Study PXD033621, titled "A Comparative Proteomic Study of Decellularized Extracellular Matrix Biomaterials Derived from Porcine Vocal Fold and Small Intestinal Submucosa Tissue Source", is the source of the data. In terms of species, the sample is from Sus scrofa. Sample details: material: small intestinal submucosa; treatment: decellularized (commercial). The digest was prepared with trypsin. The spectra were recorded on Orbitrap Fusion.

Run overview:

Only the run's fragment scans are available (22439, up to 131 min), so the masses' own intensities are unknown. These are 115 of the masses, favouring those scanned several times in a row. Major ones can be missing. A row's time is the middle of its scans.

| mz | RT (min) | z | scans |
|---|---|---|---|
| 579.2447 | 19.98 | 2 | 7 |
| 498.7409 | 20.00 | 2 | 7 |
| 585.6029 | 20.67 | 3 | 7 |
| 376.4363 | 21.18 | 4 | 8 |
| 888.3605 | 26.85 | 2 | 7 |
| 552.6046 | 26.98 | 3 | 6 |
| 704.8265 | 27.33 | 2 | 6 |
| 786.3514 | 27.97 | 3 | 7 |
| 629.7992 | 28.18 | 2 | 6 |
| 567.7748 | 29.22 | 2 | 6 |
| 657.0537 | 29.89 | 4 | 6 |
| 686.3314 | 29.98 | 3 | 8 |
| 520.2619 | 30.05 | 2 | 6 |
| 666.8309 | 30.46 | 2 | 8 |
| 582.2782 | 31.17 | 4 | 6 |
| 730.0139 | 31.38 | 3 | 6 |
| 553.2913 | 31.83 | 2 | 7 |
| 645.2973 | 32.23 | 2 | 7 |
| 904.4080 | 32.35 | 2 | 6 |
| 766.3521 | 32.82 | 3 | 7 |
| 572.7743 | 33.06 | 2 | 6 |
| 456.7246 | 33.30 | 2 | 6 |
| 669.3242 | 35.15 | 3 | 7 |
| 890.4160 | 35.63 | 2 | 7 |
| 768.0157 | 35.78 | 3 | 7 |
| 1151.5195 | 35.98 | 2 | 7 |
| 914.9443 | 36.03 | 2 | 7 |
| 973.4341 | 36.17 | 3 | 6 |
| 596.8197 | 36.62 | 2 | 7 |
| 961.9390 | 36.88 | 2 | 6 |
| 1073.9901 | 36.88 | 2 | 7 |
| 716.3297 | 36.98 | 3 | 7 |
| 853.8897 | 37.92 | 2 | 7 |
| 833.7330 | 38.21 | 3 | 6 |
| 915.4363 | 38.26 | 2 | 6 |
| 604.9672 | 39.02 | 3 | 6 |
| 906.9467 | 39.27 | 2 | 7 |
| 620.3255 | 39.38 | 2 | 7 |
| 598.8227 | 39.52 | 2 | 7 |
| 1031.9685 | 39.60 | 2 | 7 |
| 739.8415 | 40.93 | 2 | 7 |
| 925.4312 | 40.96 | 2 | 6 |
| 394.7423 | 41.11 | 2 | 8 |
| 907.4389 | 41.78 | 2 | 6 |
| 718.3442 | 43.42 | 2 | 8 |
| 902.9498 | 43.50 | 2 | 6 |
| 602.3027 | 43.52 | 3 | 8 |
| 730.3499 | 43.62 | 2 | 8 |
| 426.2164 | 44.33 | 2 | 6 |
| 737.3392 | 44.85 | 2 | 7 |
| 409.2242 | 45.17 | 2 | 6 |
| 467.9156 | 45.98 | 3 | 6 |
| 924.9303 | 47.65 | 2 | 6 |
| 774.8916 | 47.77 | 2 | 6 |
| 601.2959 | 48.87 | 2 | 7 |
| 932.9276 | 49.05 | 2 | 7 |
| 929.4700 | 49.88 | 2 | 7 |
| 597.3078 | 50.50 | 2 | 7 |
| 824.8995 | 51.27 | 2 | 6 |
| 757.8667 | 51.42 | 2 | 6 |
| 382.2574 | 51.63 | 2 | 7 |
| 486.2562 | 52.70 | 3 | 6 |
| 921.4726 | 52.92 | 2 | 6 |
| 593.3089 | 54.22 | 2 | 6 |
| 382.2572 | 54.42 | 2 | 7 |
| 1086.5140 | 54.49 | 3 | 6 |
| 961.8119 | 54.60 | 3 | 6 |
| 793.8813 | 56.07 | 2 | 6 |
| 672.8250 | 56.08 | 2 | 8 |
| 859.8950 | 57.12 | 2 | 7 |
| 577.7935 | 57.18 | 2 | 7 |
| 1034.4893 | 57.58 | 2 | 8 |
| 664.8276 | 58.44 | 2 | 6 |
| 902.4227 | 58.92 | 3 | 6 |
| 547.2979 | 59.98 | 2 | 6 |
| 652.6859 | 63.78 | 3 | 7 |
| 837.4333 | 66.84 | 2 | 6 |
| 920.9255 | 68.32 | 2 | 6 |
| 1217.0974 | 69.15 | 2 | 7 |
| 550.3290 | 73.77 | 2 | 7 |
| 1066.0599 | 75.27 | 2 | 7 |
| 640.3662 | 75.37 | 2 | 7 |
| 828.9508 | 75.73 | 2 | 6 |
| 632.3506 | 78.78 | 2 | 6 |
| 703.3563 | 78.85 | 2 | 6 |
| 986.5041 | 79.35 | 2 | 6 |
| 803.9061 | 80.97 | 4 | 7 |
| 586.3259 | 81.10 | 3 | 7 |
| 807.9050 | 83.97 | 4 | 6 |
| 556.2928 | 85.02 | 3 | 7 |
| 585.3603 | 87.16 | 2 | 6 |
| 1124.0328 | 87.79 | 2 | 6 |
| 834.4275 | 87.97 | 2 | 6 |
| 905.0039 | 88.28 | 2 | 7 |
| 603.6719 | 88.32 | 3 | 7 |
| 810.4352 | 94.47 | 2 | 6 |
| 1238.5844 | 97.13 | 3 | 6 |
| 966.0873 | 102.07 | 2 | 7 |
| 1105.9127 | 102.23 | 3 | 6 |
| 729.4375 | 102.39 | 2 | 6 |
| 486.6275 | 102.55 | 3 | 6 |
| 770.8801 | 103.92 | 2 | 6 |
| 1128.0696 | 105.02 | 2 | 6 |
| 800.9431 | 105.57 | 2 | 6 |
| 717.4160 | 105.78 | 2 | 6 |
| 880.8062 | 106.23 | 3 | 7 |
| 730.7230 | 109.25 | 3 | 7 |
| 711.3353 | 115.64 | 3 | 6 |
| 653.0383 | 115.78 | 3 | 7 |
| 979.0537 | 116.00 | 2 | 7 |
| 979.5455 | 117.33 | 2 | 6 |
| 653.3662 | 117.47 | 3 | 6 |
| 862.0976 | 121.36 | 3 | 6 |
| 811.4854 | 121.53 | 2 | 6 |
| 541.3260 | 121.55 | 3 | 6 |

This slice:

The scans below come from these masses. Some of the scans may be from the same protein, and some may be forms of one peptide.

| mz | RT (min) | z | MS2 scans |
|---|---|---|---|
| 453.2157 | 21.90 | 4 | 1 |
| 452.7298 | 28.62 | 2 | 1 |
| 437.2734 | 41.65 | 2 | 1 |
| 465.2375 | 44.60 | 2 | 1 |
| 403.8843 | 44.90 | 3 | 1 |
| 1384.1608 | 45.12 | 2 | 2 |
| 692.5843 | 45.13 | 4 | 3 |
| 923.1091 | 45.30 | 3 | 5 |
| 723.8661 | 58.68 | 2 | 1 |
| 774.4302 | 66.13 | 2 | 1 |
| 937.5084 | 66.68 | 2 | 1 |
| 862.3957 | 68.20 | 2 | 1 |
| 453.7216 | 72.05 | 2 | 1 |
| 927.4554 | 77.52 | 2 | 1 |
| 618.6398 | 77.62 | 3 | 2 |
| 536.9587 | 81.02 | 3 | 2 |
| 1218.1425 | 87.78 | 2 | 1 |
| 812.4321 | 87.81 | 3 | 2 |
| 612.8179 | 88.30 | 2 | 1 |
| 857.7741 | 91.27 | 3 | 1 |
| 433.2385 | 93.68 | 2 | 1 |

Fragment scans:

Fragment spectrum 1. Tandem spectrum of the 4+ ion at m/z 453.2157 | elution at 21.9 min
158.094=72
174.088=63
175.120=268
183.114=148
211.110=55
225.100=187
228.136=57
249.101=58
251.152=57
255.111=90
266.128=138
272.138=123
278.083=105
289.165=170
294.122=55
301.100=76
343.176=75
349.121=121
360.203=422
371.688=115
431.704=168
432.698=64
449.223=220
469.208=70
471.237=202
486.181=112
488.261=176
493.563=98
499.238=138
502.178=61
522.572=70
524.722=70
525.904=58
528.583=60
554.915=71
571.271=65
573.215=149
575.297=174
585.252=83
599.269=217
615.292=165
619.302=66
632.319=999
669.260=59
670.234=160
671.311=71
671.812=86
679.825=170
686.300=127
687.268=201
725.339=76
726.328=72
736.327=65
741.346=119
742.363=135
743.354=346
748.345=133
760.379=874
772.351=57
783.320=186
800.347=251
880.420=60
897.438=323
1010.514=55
Leading candidate: LNSHM[Dioxidation]NALHQGSQANR
Certainty: fairly confident
Runners-up: none close
Protein: Glucose-6-phosphate 1-dehydrogenase (G6PD, A0A287BSL9)
Fragment ions: 158.09 (y1-17), 175.12 (y1), 211.11 (b2-17), 225.10 (int(SH)), 228.14 (b2), 251.15 (int(LH)), 266.13 (int(HQ)), 272.14 (y2-17), 278.08 (int(M[Dioxidation]N)), 289.17 (y2), 301.10 (int(HM[Dioxidation])), 343.18 (y3-17), 349.12 (int(M[Dioxidation]NA)), 360.20 (y3), 371.69 (y7-18^2), 449.22 (y8^2), 471.24 (y4-17), 486.18 (int(HM[Dioxidation]NA)), 488.26 (y4), 499.24 (y13^3), 502.18 (int(NSHM[Dioxidation])), 575.30 (y5), 615.29 (y6-17), 632.32 (y6), 671.31 (y12-17^2), 671.81 (y12-17^2+i), 679.83 (y12^2), 742.36 (y7-18), 743.35 (y7-17), 748.35 (y13^2), 760.38 (y7), 772.35 (a7), 783.32 (b7-17), 800.35 (b7), 880.42 (y8-17), 897.44 (y8), 1010.51 (y9)

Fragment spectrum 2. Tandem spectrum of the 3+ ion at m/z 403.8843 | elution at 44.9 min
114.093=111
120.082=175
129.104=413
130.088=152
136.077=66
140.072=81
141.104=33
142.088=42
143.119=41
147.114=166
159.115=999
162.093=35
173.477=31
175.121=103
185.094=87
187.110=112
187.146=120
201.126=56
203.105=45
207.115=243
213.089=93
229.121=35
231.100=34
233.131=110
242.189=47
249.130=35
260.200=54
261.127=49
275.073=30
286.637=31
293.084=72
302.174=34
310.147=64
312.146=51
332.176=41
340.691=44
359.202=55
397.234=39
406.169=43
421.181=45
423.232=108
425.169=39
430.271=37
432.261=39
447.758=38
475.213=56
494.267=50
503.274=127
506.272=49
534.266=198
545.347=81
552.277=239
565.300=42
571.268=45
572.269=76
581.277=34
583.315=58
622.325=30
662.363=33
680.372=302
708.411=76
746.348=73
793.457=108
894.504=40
Leading candidate: SVETLKEM[Dioxidation]IK
Certainty: fairly confident
Runners-up: none close
Protein: Pyruvate kinase (A0A480JGH8)
Fragment ions: 129.10 (y1-18), 130.09 (y1-17), 147.11 (y1), 159.12 (a2), 187.11 (b2), 201.13 (int(VE-28)), 203.11 (int(ET-28)), 213.09 (int(ET-18)), 229.12 (int(VE)), 231.10 (int(ET)), 242.19 (y2-18), 260.20 (y2), 275.07 (int(EM[Dioxidation]-18)), 293.08 (int(EM[Dioxidation])), 332.18 (y5-17^2), 340.69 (y5^2), 397.23 (y6^2), 406.17 (int(EM[Dioxidation]I)), 421.18 (int(KEM[Dioxidation])), 423.23 (y3), 447.76 (y7^2), 503.27 (y8-18^2), 534.27 (y4-18), 552.28 (y4), 662.36 (y5-18), 680.37 (y5), 793.46 (y6), 894.50 (y7)

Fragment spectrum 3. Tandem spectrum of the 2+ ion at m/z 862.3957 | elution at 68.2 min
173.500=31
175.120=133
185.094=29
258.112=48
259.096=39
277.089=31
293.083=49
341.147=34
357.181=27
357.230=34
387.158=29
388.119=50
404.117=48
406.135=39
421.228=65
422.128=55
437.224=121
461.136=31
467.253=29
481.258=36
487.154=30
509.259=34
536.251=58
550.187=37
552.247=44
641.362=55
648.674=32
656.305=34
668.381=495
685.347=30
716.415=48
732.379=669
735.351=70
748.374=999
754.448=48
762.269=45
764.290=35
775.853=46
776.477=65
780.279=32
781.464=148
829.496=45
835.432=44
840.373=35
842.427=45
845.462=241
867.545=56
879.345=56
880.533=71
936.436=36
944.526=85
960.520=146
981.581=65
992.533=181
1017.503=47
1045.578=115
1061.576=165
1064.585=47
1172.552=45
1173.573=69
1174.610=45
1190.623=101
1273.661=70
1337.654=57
Leading candidate: GAEEM[Dioxidation]ETVIPVDVM[Oxidation]R
Certainty: fairly confident
Runners-up: none close
Protein: Parkinson disease protein 7 homolog (PARK7, Q0R678)
Fragment ions: 175.12 (y1), 258.11 (b3), 357.23 (y3-64), 387.16 (b4), 404.12 (int(EEM[Dioxidation]-18)), 421.23 (y3), 422.13 (int(EEM[Dioxidation])), 536.25 (y4), 550.19 (b5), 668.38 (y6-64), 732.38 (y6), 762.27 (b7-18), 780.28 (b7), 781.46 (y7-64), 845.46 (y7), 879.35 (b8), 880.53 (y8-64), 944.53 (y8), 981.58 (y9-64), 1045.58 (y9), 1174.61 (y10), 1273.66 (y11-64), 1337.65 (y11)

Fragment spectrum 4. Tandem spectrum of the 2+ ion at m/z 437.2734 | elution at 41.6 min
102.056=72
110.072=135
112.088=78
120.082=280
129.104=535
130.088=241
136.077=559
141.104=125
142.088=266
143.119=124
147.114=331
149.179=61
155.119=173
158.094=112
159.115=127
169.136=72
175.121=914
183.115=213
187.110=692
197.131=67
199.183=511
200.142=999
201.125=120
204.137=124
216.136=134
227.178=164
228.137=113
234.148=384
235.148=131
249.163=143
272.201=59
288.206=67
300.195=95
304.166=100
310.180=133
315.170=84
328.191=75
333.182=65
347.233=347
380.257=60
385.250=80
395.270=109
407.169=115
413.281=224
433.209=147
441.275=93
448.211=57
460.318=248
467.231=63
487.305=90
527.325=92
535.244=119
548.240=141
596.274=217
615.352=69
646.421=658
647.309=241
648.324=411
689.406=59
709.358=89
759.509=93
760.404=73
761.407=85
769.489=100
Leading candidate: NIK[Carboxymethyl]IISK
Certainty: leaning
Runners-up: none close
Protein: Pyruvate kinase (A0A480JGH8), if the peptide is right
Fragment ions: 129.10 (y1-18), 130.09 (y1-17), 147.11 (y1), 200.14 (a2), 216.14 (y2-18), 228.14 (b2), 234.15 (y2), 347.23 (y3), 380.26 (y6^2), 413.28 (int(IK[Carboxymethyl]I)), 460.32 (y4), 527.33 (b4), 646.42 (y5), 759.51 (y6)

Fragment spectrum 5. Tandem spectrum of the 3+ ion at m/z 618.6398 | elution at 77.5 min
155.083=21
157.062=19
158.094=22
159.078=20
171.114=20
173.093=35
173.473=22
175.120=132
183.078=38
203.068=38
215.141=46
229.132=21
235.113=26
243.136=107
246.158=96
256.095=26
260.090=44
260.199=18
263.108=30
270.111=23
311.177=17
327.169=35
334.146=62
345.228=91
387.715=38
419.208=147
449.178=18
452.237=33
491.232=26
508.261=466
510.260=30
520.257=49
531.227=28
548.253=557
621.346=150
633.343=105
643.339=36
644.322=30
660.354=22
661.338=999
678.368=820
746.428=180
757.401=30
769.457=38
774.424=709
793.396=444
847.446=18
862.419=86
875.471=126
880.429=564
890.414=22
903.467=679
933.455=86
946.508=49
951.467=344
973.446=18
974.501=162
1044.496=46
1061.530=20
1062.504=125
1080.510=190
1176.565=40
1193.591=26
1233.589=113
Leading candidate: RFDEILEASDGIM[Dioxidation]VAR
Certainty: fairly confident
Runners-up: none close
Protein: Pyruvate kinase (A0A480JGH8)
Fragment ions: 158.09 (y1-17), 159.08 (int(AS)), 171.11 (int(GI)), 175.12 (y1), 203.07 (int(SD)), 215.14 (int(EI-28)), 229.13 (y2-17), 243.14 (int(EI)), 246.16 (y2), 260.09 (int(SDG)), 263.11 (int(FD)), 311.18 (y5^2), 334.15 (int(GIM[Dioxidation])), 345.23 (y3), 387.72 (b6^2), 419.21 (b3), 449.18 (int(DGIM[Dioxidation])), 452.24 (b7^2), 491.23 (y4-17), 508.26 (y4), 520.26 (a4), 531.23 (b4-17), 548.25 (b4), 621.35 (y5), 633.34 (a5), 661.34 (b5), 678.37 (y6), 746.43 (a6), 757.40 (b6-17), 774.42 (b6), 793.40 (y7), 862.42 (y8-18), 875.47 (a7), 880.43 (y8), 903.47 (b7), 933.46 (y9-18), 946.51 (a8), 951.47 (y9), 974.50 (b8), 1061.53 (b9), 1062.50 (y10-18), 1080.51 (y10), 1176.57 (b10), 1193.59 (y11), 1233.59 (b11)

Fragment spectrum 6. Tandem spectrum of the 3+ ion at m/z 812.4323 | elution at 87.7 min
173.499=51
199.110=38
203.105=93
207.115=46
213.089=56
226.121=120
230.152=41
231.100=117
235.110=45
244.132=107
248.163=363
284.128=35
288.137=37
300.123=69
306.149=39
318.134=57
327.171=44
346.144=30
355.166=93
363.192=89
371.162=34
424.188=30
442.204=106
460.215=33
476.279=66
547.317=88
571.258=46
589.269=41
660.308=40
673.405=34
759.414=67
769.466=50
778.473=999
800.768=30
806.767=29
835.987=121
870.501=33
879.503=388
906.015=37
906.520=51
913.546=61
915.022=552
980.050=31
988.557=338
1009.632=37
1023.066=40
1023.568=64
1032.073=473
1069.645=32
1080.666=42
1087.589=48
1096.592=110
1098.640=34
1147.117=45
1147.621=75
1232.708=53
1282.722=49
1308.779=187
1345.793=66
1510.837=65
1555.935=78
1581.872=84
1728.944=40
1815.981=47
Leading candidate: AATESFASDPILYRPVAVALDTK
Certainty: confident
Runners-up: none close
Protein: Pyruvate kinase (A0A480JGH8)
Fragment ions: 203.11 (int(TE-28)), 207.12 (int(SF-28)), 213.09 (int(DP)), 226.12 (b3-18), 230.15 (y2-18), 231.10 (int(TE)), 235.11 (int(SF)), 244.13 (b3), 248.16 (y2), 288.14 (int(SFA-18)), 300.12 (int(SDP)), 306.15 (int(SFA)), 318.13 (int(TES)), 355.17 (b4-18), 363.19 (y3), 371.16 (int(ASDP)), 476.28 (y4), 547.32 (y5), 589.27 (b6-18), 660.31 (b7-18), 673.41 (y12^2), 769.47 (y14-18^2), 778.47 (y14^2), 806.77 (p-17^3), 835.99 (y15^2), 870.50 (y16-18^2), 879.50 (y16^2), 906.02 (y17-18^2), 906.52 (y17-18^2+i), 913.55 (y9), 915.02 (y17^2), 980.05 (y18-17^2), 988.56 (y18^2), 1023.07 (y19-18^2), 1023.57 (y19-17^2), 1032.07 (y19^2), 1069.65 (y10), 1087.59 (y20-18^2), 1096.59 (y20^2), 1147.12 (y21^2), 1147.62 (y21^2+i), 1232.71 (y11), 1345.79 (y12), 1555.94 (y14)

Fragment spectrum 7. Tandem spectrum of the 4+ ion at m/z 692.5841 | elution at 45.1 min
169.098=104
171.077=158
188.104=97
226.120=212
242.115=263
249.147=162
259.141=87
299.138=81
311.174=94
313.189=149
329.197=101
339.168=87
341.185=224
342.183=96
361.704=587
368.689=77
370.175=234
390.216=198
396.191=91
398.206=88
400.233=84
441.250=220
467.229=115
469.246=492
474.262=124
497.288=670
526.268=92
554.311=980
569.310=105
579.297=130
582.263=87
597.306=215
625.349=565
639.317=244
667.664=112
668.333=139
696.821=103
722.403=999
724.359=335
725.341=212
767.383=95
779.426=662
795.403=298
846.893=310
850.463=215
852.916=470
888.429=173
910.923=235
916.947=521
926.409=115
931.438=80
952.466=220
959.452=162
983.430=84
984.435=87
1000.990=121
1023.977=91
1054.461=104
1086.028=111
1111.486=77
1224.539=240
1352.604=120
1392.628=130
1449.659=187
Leading candidate: no confident match

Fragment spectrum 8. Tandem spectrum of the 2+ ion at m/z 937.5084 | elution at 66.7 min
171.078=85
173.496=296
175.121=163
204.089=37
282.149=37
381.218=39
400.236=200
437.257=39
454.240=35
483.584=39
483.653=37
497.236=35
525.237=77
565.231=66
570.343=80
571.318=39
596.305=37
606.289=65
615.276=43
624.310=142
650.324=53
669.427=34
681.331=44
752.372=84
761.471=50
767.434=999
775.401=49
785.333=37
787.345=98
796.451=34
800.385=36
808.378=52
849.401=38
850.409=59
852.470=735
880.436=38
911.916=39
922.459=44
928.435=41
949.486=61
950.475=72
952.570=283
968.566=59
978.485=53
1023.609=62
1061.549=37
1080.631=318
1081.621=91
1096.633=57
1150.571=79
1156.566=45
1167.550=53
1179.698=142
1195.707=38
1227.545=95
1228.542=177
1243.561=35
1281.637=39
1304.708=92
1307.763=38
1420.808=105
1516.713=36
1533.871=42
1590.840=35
Leading candidate: GLP[Oxidation]GP[Oxidation]P[Oxidation]GAVGAP[Oxidation]GIVGIPQR
Certainty: leaning
Runners-up: none close
Protein: Collagen type IV alpha 2 chain (COL4A2, A0A8D1Z779), if the peptide is right
Fragment ions: 171.08 (int(P[Oxidation]G)), 175.12 (y1), 400.24 (y3), 454.24 (b5), 525.24 (int(P[Oxidation]GP[Oxidation]P[Oxidation]GA)), 570.34 (y5), 624.31 (b7), 767.43 (y16^2), 852.47 (y18^2), 952.57 (y9), 1023.61 (y10), 1080.63 (y11), 1179.70 (y12), 1304.71 (b15), 1307.76 (y14), 1420.81 (y15), 1533.87 (y16)

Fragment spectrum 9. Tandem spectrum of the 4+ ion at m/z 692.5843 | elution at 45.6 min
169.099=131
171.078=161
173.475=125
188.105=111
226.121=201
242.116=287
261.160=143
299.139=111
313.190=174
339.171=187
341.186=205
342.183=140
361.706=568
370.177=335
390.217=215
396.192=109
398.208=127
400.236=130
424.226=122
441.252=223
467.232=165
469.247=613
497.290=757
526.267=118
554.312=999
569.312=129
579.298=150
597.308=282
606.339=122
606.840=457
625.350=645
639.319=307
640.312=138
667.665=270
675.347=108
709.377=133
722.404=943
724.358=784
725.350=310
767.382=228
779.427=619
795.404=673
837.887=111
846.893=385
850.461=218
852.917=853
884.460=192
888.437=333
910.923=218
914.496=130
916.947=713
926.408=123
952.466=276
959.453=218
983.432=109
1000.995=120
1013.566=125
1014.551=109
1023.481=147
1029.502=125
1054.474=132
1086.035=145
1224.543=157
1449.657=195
Leading candidate: no confident match

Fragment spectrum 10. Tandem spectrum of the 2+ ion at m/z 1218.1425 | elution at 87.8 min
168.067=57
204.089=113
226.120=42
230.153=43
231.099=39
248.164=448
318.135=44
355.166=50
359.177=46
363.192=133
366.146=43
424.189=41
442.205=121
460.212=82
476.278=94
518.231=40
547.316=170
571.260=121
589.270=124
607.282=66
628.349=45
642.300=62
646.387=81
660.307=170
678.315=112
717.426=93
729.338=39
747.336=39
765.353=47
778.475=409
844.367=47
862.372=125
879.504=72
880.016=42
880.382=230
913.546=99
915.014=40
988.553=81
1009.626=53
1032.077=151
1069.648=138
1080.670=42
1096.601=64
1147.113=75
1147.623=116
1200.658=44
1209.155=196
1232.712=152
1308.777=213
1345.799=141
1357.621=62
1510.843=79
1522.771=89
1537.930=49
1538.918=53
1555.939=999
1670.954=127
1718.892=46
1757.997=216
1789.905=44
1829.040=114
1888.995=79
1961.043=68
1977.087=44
Same neutral mass as scan 6, at another charge and at about the same time. Recurring here: scan 6's y14, y14^2, y16^2, y17^2, y18^2, y19^2, y20^2 and y21^2.
Leading candidate: AATESFASDPILYRPVAVALDTK
Certainty: confident
Runners-up: none close
Protein: Pyruvate kinase (A0A480JGH8)
Fragment ions: 226.12 (b3-18), 230.15 (y2-18), 231.10 (int(TE)), 248.16 (y2), 318.14 (int(TES)), 355.17 (b4-18), 363.19 (y3), 442.21 (b5-18), 460.21 (b5), 476.28 (y4), 547.32 (y5), 589.27 (b6-18), 607.28 (b6), 646.39 (y6), 660.31 (b7-18), 678.32 (b7), 717.43 (y7), 747.34 (b8-18), 765.35 (b8), 778.48 (y14^2), 862.37 (b9-18), 879.50 (y16^2), 880.38 (b9), 913.55 (y9), 915.01 (y17^2), 988.55 (y18^2), 1032.08 (y19^2), 1069.65 (y10), 1096.60 (y20^2), 1147.11 (y21^2), 1147.62 (y21^2+i), 1209.16 (p-18^2), 1232.71 (y11), 1345.80 (y12), 1522.77 (b14), 1537.93 (y14-18), 1538.92 (y14-17), 1555.94 (y14), 1670.95 (y15), 1718.89 (b16), 1758.00 (y16), 1829.04 (y17), 1889.00 (b18)

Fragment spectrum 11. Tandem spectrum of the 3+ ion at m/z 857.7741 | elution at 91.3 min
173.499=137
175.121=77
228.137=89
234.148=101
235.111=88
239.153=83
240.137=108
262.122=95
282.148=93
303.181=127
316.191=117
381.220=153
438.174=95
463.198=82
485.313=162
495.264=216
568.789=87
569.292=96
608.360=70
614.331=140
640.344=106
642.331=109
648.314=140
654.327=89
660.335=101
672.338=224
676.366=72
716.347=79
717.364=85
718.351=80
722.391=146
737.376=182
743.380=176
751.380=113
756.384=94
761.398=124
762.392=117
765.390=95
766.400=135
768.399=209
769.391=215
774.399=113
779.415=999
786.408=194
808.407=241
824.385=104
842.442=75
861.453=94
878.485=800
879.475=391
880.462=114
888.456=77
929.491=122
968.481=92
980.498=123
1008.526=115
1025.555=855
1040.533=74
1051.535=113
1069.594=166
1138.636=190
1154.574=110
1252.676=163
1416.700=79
Leading candidate: QKVEATEPTTSFNLFVGNLNFSK
Certainty: confident
Runners-up: none close
Protein: Nucleolin (A0A480E602)
Fragment ions: 228.14 (int(NL)), 234.15 (y2), 235.11 (int(SF)), 239.15 (b2-18), 240.14 (b2-17), 262.12 (int(FN)), 381.22 (y3), 495.26 (y4), 640.34 (b6-17), 660.34 (b12^2), 717.36 (b13^2), 722.39 (y6), 761.40 (y7-18), 762.39 (y7-17), 765.39 (b14-17^2), 768.40 (b7-18), 779.42 (y7), 786.41 (b7), 861.45 (y8-17), 878.49 (y8), 888.46 (b16-17^2), 1008.53 (y18^2), 1025.56 (y9), 1138.64 (y10), 1154.57 (b11-18), 1252.68 (y11)

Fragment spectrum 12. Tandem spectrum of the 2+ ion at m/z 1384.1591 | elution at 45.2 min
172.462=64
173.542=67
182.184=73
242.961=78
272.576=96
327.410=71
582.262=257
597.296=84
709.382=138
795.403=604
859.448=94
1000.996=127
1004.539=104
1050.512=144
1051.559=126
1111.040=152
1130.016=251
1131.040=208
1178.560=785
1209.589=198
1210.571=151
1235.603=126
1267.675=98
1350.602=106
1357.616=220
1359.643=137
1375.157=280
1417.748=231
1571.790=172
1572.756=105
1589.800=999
Leading candidate: unassigned

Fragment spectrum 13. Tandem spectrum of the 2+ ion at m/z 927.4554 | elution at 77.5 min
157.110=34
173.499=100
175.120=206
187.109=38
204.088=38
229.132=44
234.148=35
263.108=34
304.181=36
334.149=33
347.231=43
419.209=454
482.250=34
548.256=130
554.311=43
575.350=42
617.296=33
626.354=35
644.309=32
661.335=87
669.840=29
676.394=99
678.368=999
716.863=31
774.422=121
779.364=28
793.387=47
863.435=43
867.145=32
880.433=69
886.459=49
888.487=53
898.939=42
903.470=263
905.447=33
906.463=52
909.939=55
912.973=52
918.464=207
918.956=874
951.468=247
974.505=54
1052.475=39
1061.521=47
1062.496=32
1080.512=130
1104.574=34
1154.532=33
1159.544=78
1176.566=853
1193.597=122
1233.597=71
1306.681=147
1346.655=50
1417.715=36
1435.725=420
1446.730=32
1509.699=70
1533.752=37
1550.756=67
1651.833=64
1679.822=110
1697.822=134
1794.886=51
The same neutral mass as scan 5, at another charge and at about the same time. Shared peaks include scan 5's b10, b11, y1, y6, y8, y9, y10 and y11.
Leading candidate: RFDEILEASDGIM[Dioxidation]VAR
Certainty: fairly confident
Runners-up: none close
Protein: Pyruvate kinase (A0A480JGH8)
Fragment ions: 157.11 (y1-18), 175.12 (y1), 229.13 (y2-17), 263.11 (int(M[Dioxidation]V)), 304.18 (b2), 334.15 (int(GIM[Dioxidation])), 419.21 (b3), 548.26 (b4), 617.30 (b11^2), 644.31 (b5-17), 661.34 (b5), 678.37 (y6), 774.42 (b6), 880.43 (y8), 903.47 (b7), 918.46 (p-18^2), 918.96 (p-17^2), 951.47 (y9), 974.51 (b8), 1062.50 (y10-18), 1080.51 (y10), 1159.54 (b10-17), 1176.57 (b10), 1193.60 (y11), 1233.60 (b11), 1306.68 (y12), 1417.72 (y13-18), 1435.73 (y13), 1509.70 (b13), 1550.76 (y14), 1679.82 (b15), 1697.82 (y15)

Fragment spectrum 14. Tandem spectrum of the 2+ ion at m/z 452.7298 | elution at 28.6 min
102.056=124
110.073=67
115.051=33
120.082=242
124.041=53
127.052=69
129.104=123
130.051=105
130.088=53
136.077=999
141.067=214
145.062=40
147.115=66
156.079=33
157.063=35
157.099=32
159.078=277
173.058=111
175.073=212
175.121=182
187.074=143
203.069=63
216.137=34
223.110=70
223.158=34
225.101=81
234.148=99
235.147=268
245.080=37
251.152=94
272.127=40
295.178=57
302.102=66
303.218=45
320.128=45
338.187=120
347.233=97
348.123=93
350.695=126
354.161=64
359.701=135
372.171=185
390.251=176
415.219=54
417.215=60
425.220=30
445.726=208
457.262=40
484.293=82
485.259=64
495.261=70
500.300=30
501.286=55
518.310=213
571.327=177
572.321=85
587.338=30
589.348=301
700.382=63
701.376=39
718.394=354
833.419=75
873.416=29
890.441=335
Leading candidate: GEFSHLSK
Certainty: confident
Runners-up: none close
Protein: Histidine-rich glycoprotein (A0A8D1ISJ5)
Fragment ions: 102.06 (imm. E), 110.07 (imm. H), 120.08 (imm. F), 129.10 (y1-18), 130.09 (y1-17), 147.12 (y1), 159.08 (a2), 187.07 (b2), 216.14 (y2-18), 234.15 (y2), 338.19 (int(SHL)), 347.23 (y3), 350.70 (y6-18^2), 354.16 (int(FSH-18)), 359.70 (y6^2), 372.17 (int(FSH)), 415.22 (y7-18^2), 425.22 (int(SHLS)), 484.29 (y4), 485.26 (int(FSHL)), 571.33 (y5), 700.38 (y6-18), 701.38 (y6-17), 718.39 (y6)

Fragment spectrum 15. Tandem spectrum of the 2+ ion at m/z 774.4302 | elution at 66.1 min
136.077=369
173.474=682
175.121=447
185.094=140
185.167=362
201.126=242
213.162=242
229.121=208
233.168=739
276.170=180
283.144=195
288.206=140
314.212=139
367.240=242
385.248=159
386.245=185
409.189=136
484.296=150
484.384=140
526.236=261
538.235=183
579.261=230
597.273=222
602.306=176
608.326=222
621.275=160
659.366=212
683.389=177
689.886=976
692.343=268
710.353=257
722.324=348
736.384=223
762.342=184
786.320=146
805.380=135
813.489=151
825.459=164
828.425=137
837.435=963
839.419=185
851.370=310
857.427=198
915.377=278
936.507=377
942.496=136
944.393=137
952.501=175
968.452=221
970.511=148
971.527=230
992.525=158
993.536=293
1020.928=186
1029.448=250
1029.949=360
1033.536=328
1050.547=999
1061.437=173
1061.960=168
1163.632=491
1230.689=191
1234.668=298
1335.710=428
Leading candidate: VITALNVTQAQYAR
Certainty: confident
Runners-up: none close
Protein: Unconventional myosin-Ia (MYO1A, A0A8D0UCE5)
Fragment ions: 136.08 (imm. Y), 175.12 (y1), 185.17 (a2), 213.16 (b2), 314.21 (b3), 367.24 (b4-18), 385.25 (b4), 608.33 (y5), 659.37 (y12-18^2), 736.38 (y6), 837.44 (y7), 936.51 (y8), 1033.54 (y9-17), 1050.55 (y9), 1163.63 (y10), 1234.67 (y11), 1335.71 (y12)

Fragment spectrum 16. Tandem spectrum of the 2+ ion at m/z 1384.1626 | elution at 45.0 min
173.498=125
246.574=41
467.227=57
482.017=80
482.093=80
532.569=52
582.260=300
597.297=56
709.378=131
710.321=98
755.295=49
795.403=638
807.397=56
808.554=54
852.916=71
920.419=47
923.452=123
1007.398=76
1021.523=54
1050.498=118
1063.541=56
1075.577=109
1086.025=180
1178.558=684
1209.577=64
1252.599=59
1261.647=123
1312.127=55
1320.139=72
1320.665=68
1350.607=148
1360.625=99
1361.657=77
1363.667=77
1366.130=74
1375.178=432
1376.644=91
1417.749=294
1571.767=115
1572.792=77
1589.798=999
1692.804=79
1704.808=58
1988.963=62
Leading candidate: unassigned

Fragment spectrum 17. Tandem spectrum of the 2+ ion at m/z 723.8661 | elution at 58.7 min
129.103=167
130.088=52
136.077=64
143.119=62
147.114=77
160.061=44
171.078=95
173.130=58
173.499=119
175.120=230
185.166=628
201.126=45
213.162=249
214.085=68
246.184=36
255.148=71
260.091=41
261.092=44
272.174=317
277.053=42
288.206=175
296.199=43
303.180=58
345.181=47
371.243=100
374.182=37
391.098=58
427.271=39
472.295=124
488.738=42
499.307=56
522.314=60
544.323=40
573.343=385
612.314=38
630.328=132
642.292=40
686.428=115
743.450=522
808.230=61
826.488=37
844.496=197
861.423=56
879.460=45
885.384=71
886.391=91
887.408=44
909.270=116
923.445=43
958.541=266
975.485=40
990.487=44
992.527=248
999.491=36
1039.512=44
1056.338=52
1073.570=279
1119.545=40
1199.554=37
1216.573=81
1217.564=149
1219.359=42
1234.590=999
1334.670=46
Leading candidate: IVC[Carboxymethyl]DNTGITTVPR
Certainty: confident
Runners-up: none close
Protein: Lactoperoxidase (A0A8D0TYJ4)
Fragment ions: 173.13 (int(TV-28)), 175.12 (y1), 185.17 (a2), 201.13 (int(TV)), 213.16 (b2), 255.15 (y2-17), 261.09 (int(VC[Carboxymethyl])), 272.17 (y2), 277.05 (int(C[Carboxymethyl]D)), 371.24 (y3), 374.18 (b3), 391.10 (int(C[Carboxymethyl]DN)), 472.30 (y4), 573.34 (y5), 686.43 (y6), 743.45 (y7), 826.49 (y8-18), 844.50 (y8), 958.54 (y9), 1073.57 (y10), 1216.57 (y11-18), 1217.56 (y11-17), 1234.59 (y11)

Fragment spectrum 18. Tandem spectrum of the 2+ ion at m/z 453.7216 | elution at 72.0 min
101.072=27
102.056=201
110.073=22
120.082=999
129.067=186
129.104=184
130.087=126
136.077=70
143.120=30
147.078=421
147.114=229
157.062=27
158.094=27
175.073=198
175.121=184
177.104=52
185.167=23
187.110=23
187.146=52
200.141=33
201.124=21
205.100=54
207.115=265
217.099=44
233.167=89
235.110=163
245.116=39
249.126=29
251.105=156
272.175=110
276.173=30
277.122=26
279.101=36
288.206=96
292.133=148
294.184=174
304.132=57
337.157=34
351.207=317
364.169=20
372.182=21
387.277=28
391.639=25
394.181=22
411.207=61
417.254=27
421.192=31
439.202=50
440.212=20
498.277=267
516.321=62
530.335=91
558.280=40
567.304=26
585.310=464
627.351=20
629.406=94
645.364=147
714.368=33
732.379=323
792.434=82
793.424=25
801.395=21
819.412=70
Leading candidate: SSFSFGFK
Certainty: confident
Runners-up: none close
Protein: Complement component C8 beta chain (C8B, A0A287AT36)
Fragment ions: 120.08 (imm. F), 129.10 (y1-18), 130.09 (y1-17), 147.08 (a2), 147.11 (y1), 157.06 (b2-18), 175.07 (b2), 177.10 (int(FG-28)), 205.10 (int(FG)), 207.12 (int(SF-28)), 217.10 (int(SF-18)), 235.11 (int(SF)), 276.17 (y2-18), 292.13 (int(SFG)), 294.18 (y2), 304.13 (b3-18), 351.21 (y3), 439.20 (int(FSFG)), 498.28 (y4), 567.30 (y5-18), 585.31 (y5), 714.37 (y6-18), 732.38 (y6), 801.40 (y7-18), 819.41 (y7)
Probable second peptide in the scan: LFEELVR/2 at m/z 453.26, with 175.12 (y1), 387.28 (y3), 516.32 (y4), 645.36 (y5), 792.43 (y6)

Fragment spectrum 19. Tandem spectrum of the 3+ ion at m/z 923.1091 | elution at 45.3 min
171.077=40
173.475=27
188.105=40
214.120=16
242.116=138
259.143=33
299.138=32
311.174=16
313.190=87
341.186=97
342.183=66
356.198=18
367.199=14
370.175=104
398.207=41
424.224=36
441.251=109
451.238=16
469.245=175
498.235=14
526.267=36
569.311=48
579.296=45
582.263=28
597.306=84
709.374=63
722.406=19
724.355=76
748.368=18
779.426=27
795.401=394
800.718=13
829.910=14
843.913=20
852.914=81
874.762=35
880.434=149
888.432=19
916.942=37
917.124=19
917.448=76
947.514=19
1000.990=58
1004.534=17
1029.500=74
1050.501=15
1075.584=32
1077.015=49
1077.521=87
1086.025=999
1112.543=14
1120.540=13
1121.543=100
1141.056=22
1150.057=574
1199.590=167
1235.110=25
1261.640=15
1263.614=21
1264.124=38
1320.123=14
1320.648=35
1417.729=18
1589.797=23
Leading candidate: no peptide assigned

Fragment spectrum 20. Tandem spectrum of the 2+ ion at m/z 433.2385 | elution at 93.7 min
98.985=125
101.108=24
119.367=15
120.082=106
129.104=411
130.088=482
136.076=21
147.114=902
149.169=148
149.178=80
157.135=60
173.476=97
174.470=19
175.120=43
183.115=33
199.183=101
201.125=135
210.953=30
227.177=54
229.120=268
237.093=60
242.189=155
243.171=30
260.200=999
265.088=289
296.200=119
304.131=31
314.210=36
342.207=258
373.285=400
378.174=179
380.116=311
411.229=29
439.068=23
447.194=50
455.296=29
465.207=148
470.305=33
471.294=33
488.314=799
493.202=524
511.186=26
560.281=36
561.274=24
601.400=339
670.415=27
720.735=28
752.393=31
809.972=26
Leading candidate: IC[Trioxidation]LDILK
Certainty: fairly confident
Runners-up: none close
Protein: UBC core domain-containing protein (A0A8D0PWY2)
Fragment ions: 101.11 (imm. K), 129.10 (y1-18), 130.09 (y1-17), 147.11 (y1), 199.18 (int(IL-28)), 201.13 (int(LD-28)), 227.18 (int(IL)), 229.12 (int(LD)), 237.09 (a2), 242.19 (y2-18), 243.17 (y2-17), 260.20 (y2), 265.09 (b2), 342.21 (int(LDI)), 373.29 (y3), 378.17 (b3), 380.12 (int(C[Trioxidation]LD)), 465.21 (a4), 470.31 (y4-18), 488.31 (y4), 493.20 (b4), 601.40 (y5), 752.39 (y6)

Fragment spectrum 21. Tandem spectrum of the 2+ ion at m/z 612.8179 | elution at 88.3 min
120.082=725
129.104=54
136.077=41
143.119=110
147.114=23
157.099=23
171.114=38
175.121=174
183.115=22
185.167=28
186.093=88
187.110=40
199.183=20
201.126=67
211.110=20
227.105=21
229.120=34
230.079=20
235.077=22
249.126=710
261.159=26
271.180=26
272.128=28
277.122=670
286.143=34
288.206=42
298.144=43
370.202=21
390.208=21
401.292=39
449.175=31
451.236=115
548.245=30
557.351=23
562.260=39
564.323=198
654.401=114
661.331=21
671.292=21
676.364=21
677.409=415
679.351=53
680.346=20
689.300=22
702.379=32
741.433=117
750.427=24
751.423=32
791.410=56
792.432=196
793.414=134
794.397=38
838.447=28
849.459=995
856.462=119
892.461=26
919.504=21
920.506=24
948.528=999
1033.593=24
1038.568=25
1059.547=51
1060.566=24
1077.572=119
Leading candidate: FEVGDIM[Dioxidation]LIR
Certainty: fairly confident
Runners-up: none close
Protein: Purine nucleoside phosphorylase (PNP, A0A8D2CDT2)
Fragment ions: 120.08 (imm. F), 129.10 (int(VG-28)), 157.10 (int(VG)), 175.12 (y1), 201.13 (int(EV-28)), 211.11 (int(EV-18)), 229.12 (int(EV)), 249.13 (a2), 271.18 (y2-17), 272.13 (int(VGD)), 277.12 (b2), 286.14 (int(EVG)), 288.21 (y2), 390.21 (int(IM[Dioxidation]L)), 401.29 (y3), 449.18 (int(GDIM[Dioxidation])), 548.25 (b5), 564.32 (y4), 661.33 (b6), 677.41 (y5), 792.43 (y6), 849.46 (y7), 948.53 (y8), 1077.57 (y9)

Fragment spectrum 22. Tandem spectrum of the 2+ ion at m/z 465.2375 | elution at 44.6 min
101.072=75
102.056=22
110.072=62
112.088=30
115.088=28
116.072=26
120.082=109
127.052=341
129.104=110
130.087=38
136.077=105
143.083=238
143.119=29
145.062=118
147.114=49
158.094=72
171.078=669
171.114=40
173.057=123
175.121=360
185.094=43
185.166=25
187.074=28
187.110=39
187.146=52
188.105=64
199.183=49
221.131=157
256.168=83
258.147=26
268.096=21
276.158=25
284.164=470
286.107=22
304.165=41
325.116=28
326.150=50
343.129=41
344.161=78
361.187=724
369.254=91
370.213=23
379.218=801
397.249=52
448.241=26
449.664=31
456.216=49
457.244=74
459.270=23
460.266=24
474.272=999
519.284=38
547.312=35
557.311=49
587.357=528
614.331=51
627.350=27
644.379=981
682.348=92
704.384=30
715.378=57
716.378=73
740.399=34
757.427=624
Leading candidate: GDP[Oxidation]GLLGER
Certainty: fairly confident
Runners-up: none close
Protein: Collagen type IV alpha 2 chain (COL4A2, A0A8D1Z779)
Fragment ions: 102.06 (imm. E), 112.09 (imm. R-17), 143.08 (int(P[Oxidation]G-28)), 143.12 (int(GL-28)), 145.06 (a2), 158.09 (y1-17), 171.08 (int(P[Oxidation]G)), 171.11 (int(GL)), 173.06 (b2), 175.12 (y1), 187.07 (int(GE)), 268.10 (b3-18), 284.16 (int(P[Oxidation]GL)), 286.11 (b3), 304.17 (y2), 325.12 (b4-18), 343.13 (b4), 344.16 (y3-17), 361.19 (y3), 370.21 (y7-18^2), 379.22 (y7^2), 397.25 (int(P[Oxidation]GLL)), 456.22 (b5), 457.24 (y4-17), 474.27 (y4), 587.36 (y5), 627.35 (y6-17), 644.38 (y6), 740.40 (y7-17), 757.43 (y7)

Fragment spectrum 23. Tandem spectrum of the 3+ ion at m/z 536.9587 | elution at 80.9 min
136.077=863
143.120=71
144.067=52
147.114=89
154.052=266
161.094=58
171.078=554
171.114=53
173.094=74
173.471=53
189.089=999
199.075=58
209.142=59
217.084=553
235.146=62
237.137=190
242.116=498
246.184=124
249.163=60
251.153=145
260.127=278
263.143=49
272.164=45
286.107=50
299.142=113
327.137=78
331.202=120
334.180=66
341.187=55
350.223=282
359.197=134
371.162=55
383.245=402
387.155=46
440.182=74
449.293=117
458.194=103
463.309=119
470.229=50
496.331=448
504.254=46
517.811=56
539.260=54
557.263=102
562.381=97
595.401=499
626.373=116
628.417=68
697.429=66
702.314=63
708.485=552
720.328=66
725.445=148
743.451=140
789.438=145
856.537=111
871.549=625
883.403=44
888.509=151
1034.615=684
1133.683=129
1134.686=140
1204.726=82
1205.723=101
Leading candidate: SESTAVYYLVLHVK
Certainty: confident
Runners-up: none close
Protein: Histidine-rich glycoprotein (A0A8D1ISJ5)
Fragment ions: 136.08 (imm. Y), 143.12 (int(AV-28)), 147.11 (y1), 171.11 (int(AV)), 173.09 (int(TA)), 189.09 (a2), 199.08 (b2-18), 209.14 (int(HV-28)), 217.08 (b2), 235.15 (int(VY-28)), 237.14 (int(HV)), 242.12 (int(STA-18)), 246.18 (y2), 251.15 (int(LH)), 260.13 (int(STA)), 263.14 (int(VY)), 272.16 (int(TAV)), 286.11 (b3-18), 299.14 (int(YY-28)), 327.14 (int(YY)), 334.18 (int(AVY)), 350.22 (int(VLH)), 359.20 (int(STAV)), 383.25 (y3), 387.16 (b4-18), 449.29 (int(VLHV)), 458.19 (b5-18), 463.31 (int(LVLH)), 496.33 (y4), 517.81 (y8^2), 557.26 (b6-18), 595.40 (y5), 708.49 (y6), 720.33 (b7-18), 871.55 (y7), 1034.62 (y8), 1133.68 (y9), 1134.69 (y9+i), 1204.73 (y10), 1205.72 (y10+i)

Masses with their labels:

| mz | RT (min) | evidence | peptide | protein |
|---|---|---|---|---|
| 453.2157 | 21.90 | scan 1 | LNSHM[Dioxidation]NALHQGSQANR | G6PD |
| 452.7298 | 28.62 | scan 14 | GEFSHLSK | Histidine-rich glycoprotein (A0A8D1ISJ5) |
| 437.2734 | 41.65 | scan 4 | NIK[Carboxymethyl]IISK (uncertain) | Pyruvate kinase (A0A480JGH8), if the peptide is right |
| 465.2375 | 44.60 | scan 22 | GDP[Oxidation]GLLGER | COL4A2 |
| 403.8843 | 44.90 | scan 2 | SVETLKEM[Dioxidation]IK | Pyruvate kinase (A0A480JGH8) |
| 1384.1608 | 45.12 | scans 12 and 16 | no label | - |
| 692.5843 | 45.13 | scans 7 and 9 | no label | - |
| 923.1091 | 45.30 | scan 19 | no label | - |
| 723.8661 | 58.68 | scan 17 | IVC[Carboxymethyl]DNTGITTVPR | Lactoperoxidase (A0A8D0TYJ4) |
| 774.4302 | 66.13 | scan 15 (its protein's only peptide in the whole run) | VITALNVTQAQYAR | MYO1A (rests on one peptide) |
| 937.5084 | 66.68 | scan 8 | GLP[Oxidation]GP[Oxidation]P[Oxidation]GAVGAP[Oxidation]GIVGIPQR (uncertain) | COL4A2, if the peptide is right |
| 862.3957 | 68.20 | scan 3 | GAEEM[Dioxidation]ETVIPVDVM[Oxidation]R | PARK7 |
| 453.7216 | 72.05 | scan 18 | SSFSFGFK | C8B |
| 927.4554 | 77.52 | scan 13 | RFDEILEASDGIM[Dioxidation]VAR | Pyruvate kinase (A0A480JGH8) |
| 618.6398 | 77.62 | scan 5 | RFDEILEASDGIM[Dioxidation]VAR | Pyruvate kinase (A0A480JGH8) |
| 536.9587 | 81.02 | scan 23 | SESTAVYYLVLHVK | Histidine-rich glycoprotein (A0A8D1ISJ5) |
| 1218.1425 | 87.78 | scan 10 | AATESFASDPILYRPVAVALDTK | Pyruvate kinase (A0A480JGH8) |
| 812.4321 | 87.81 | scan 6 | AATESFASDPILYRPVAVALDTK | Pyruvate kinase (A0A480JGH8) |
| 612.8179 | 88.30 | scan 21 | FEVGDIM[Dioxidation]LIR | PNP |
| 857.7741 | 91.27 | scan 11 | QKVEATEPTTSFNLFVGNLNFSK | Nucleolin (A0A480E602) |
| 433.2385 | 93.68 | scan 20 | IC[Trioxidation]LDILK | UBC core domain-containing protein (A0A8D0PWY2) |

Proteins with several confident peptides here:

- Scans 2, 5, 6, 10 and 13: 3 peptides of Pyruvate kinase (A0A480JGH8). These scans cover residues 57-66, 93-115 and 279-294 of its 531 residues. Scan 4 may belong here too.
- Scans 14 and 23: 2 peptides of Histidine-rich glycoprotein (A0A8D1ISJ5). These scans cover residues 64-77 and 546-553 of its 561 residues.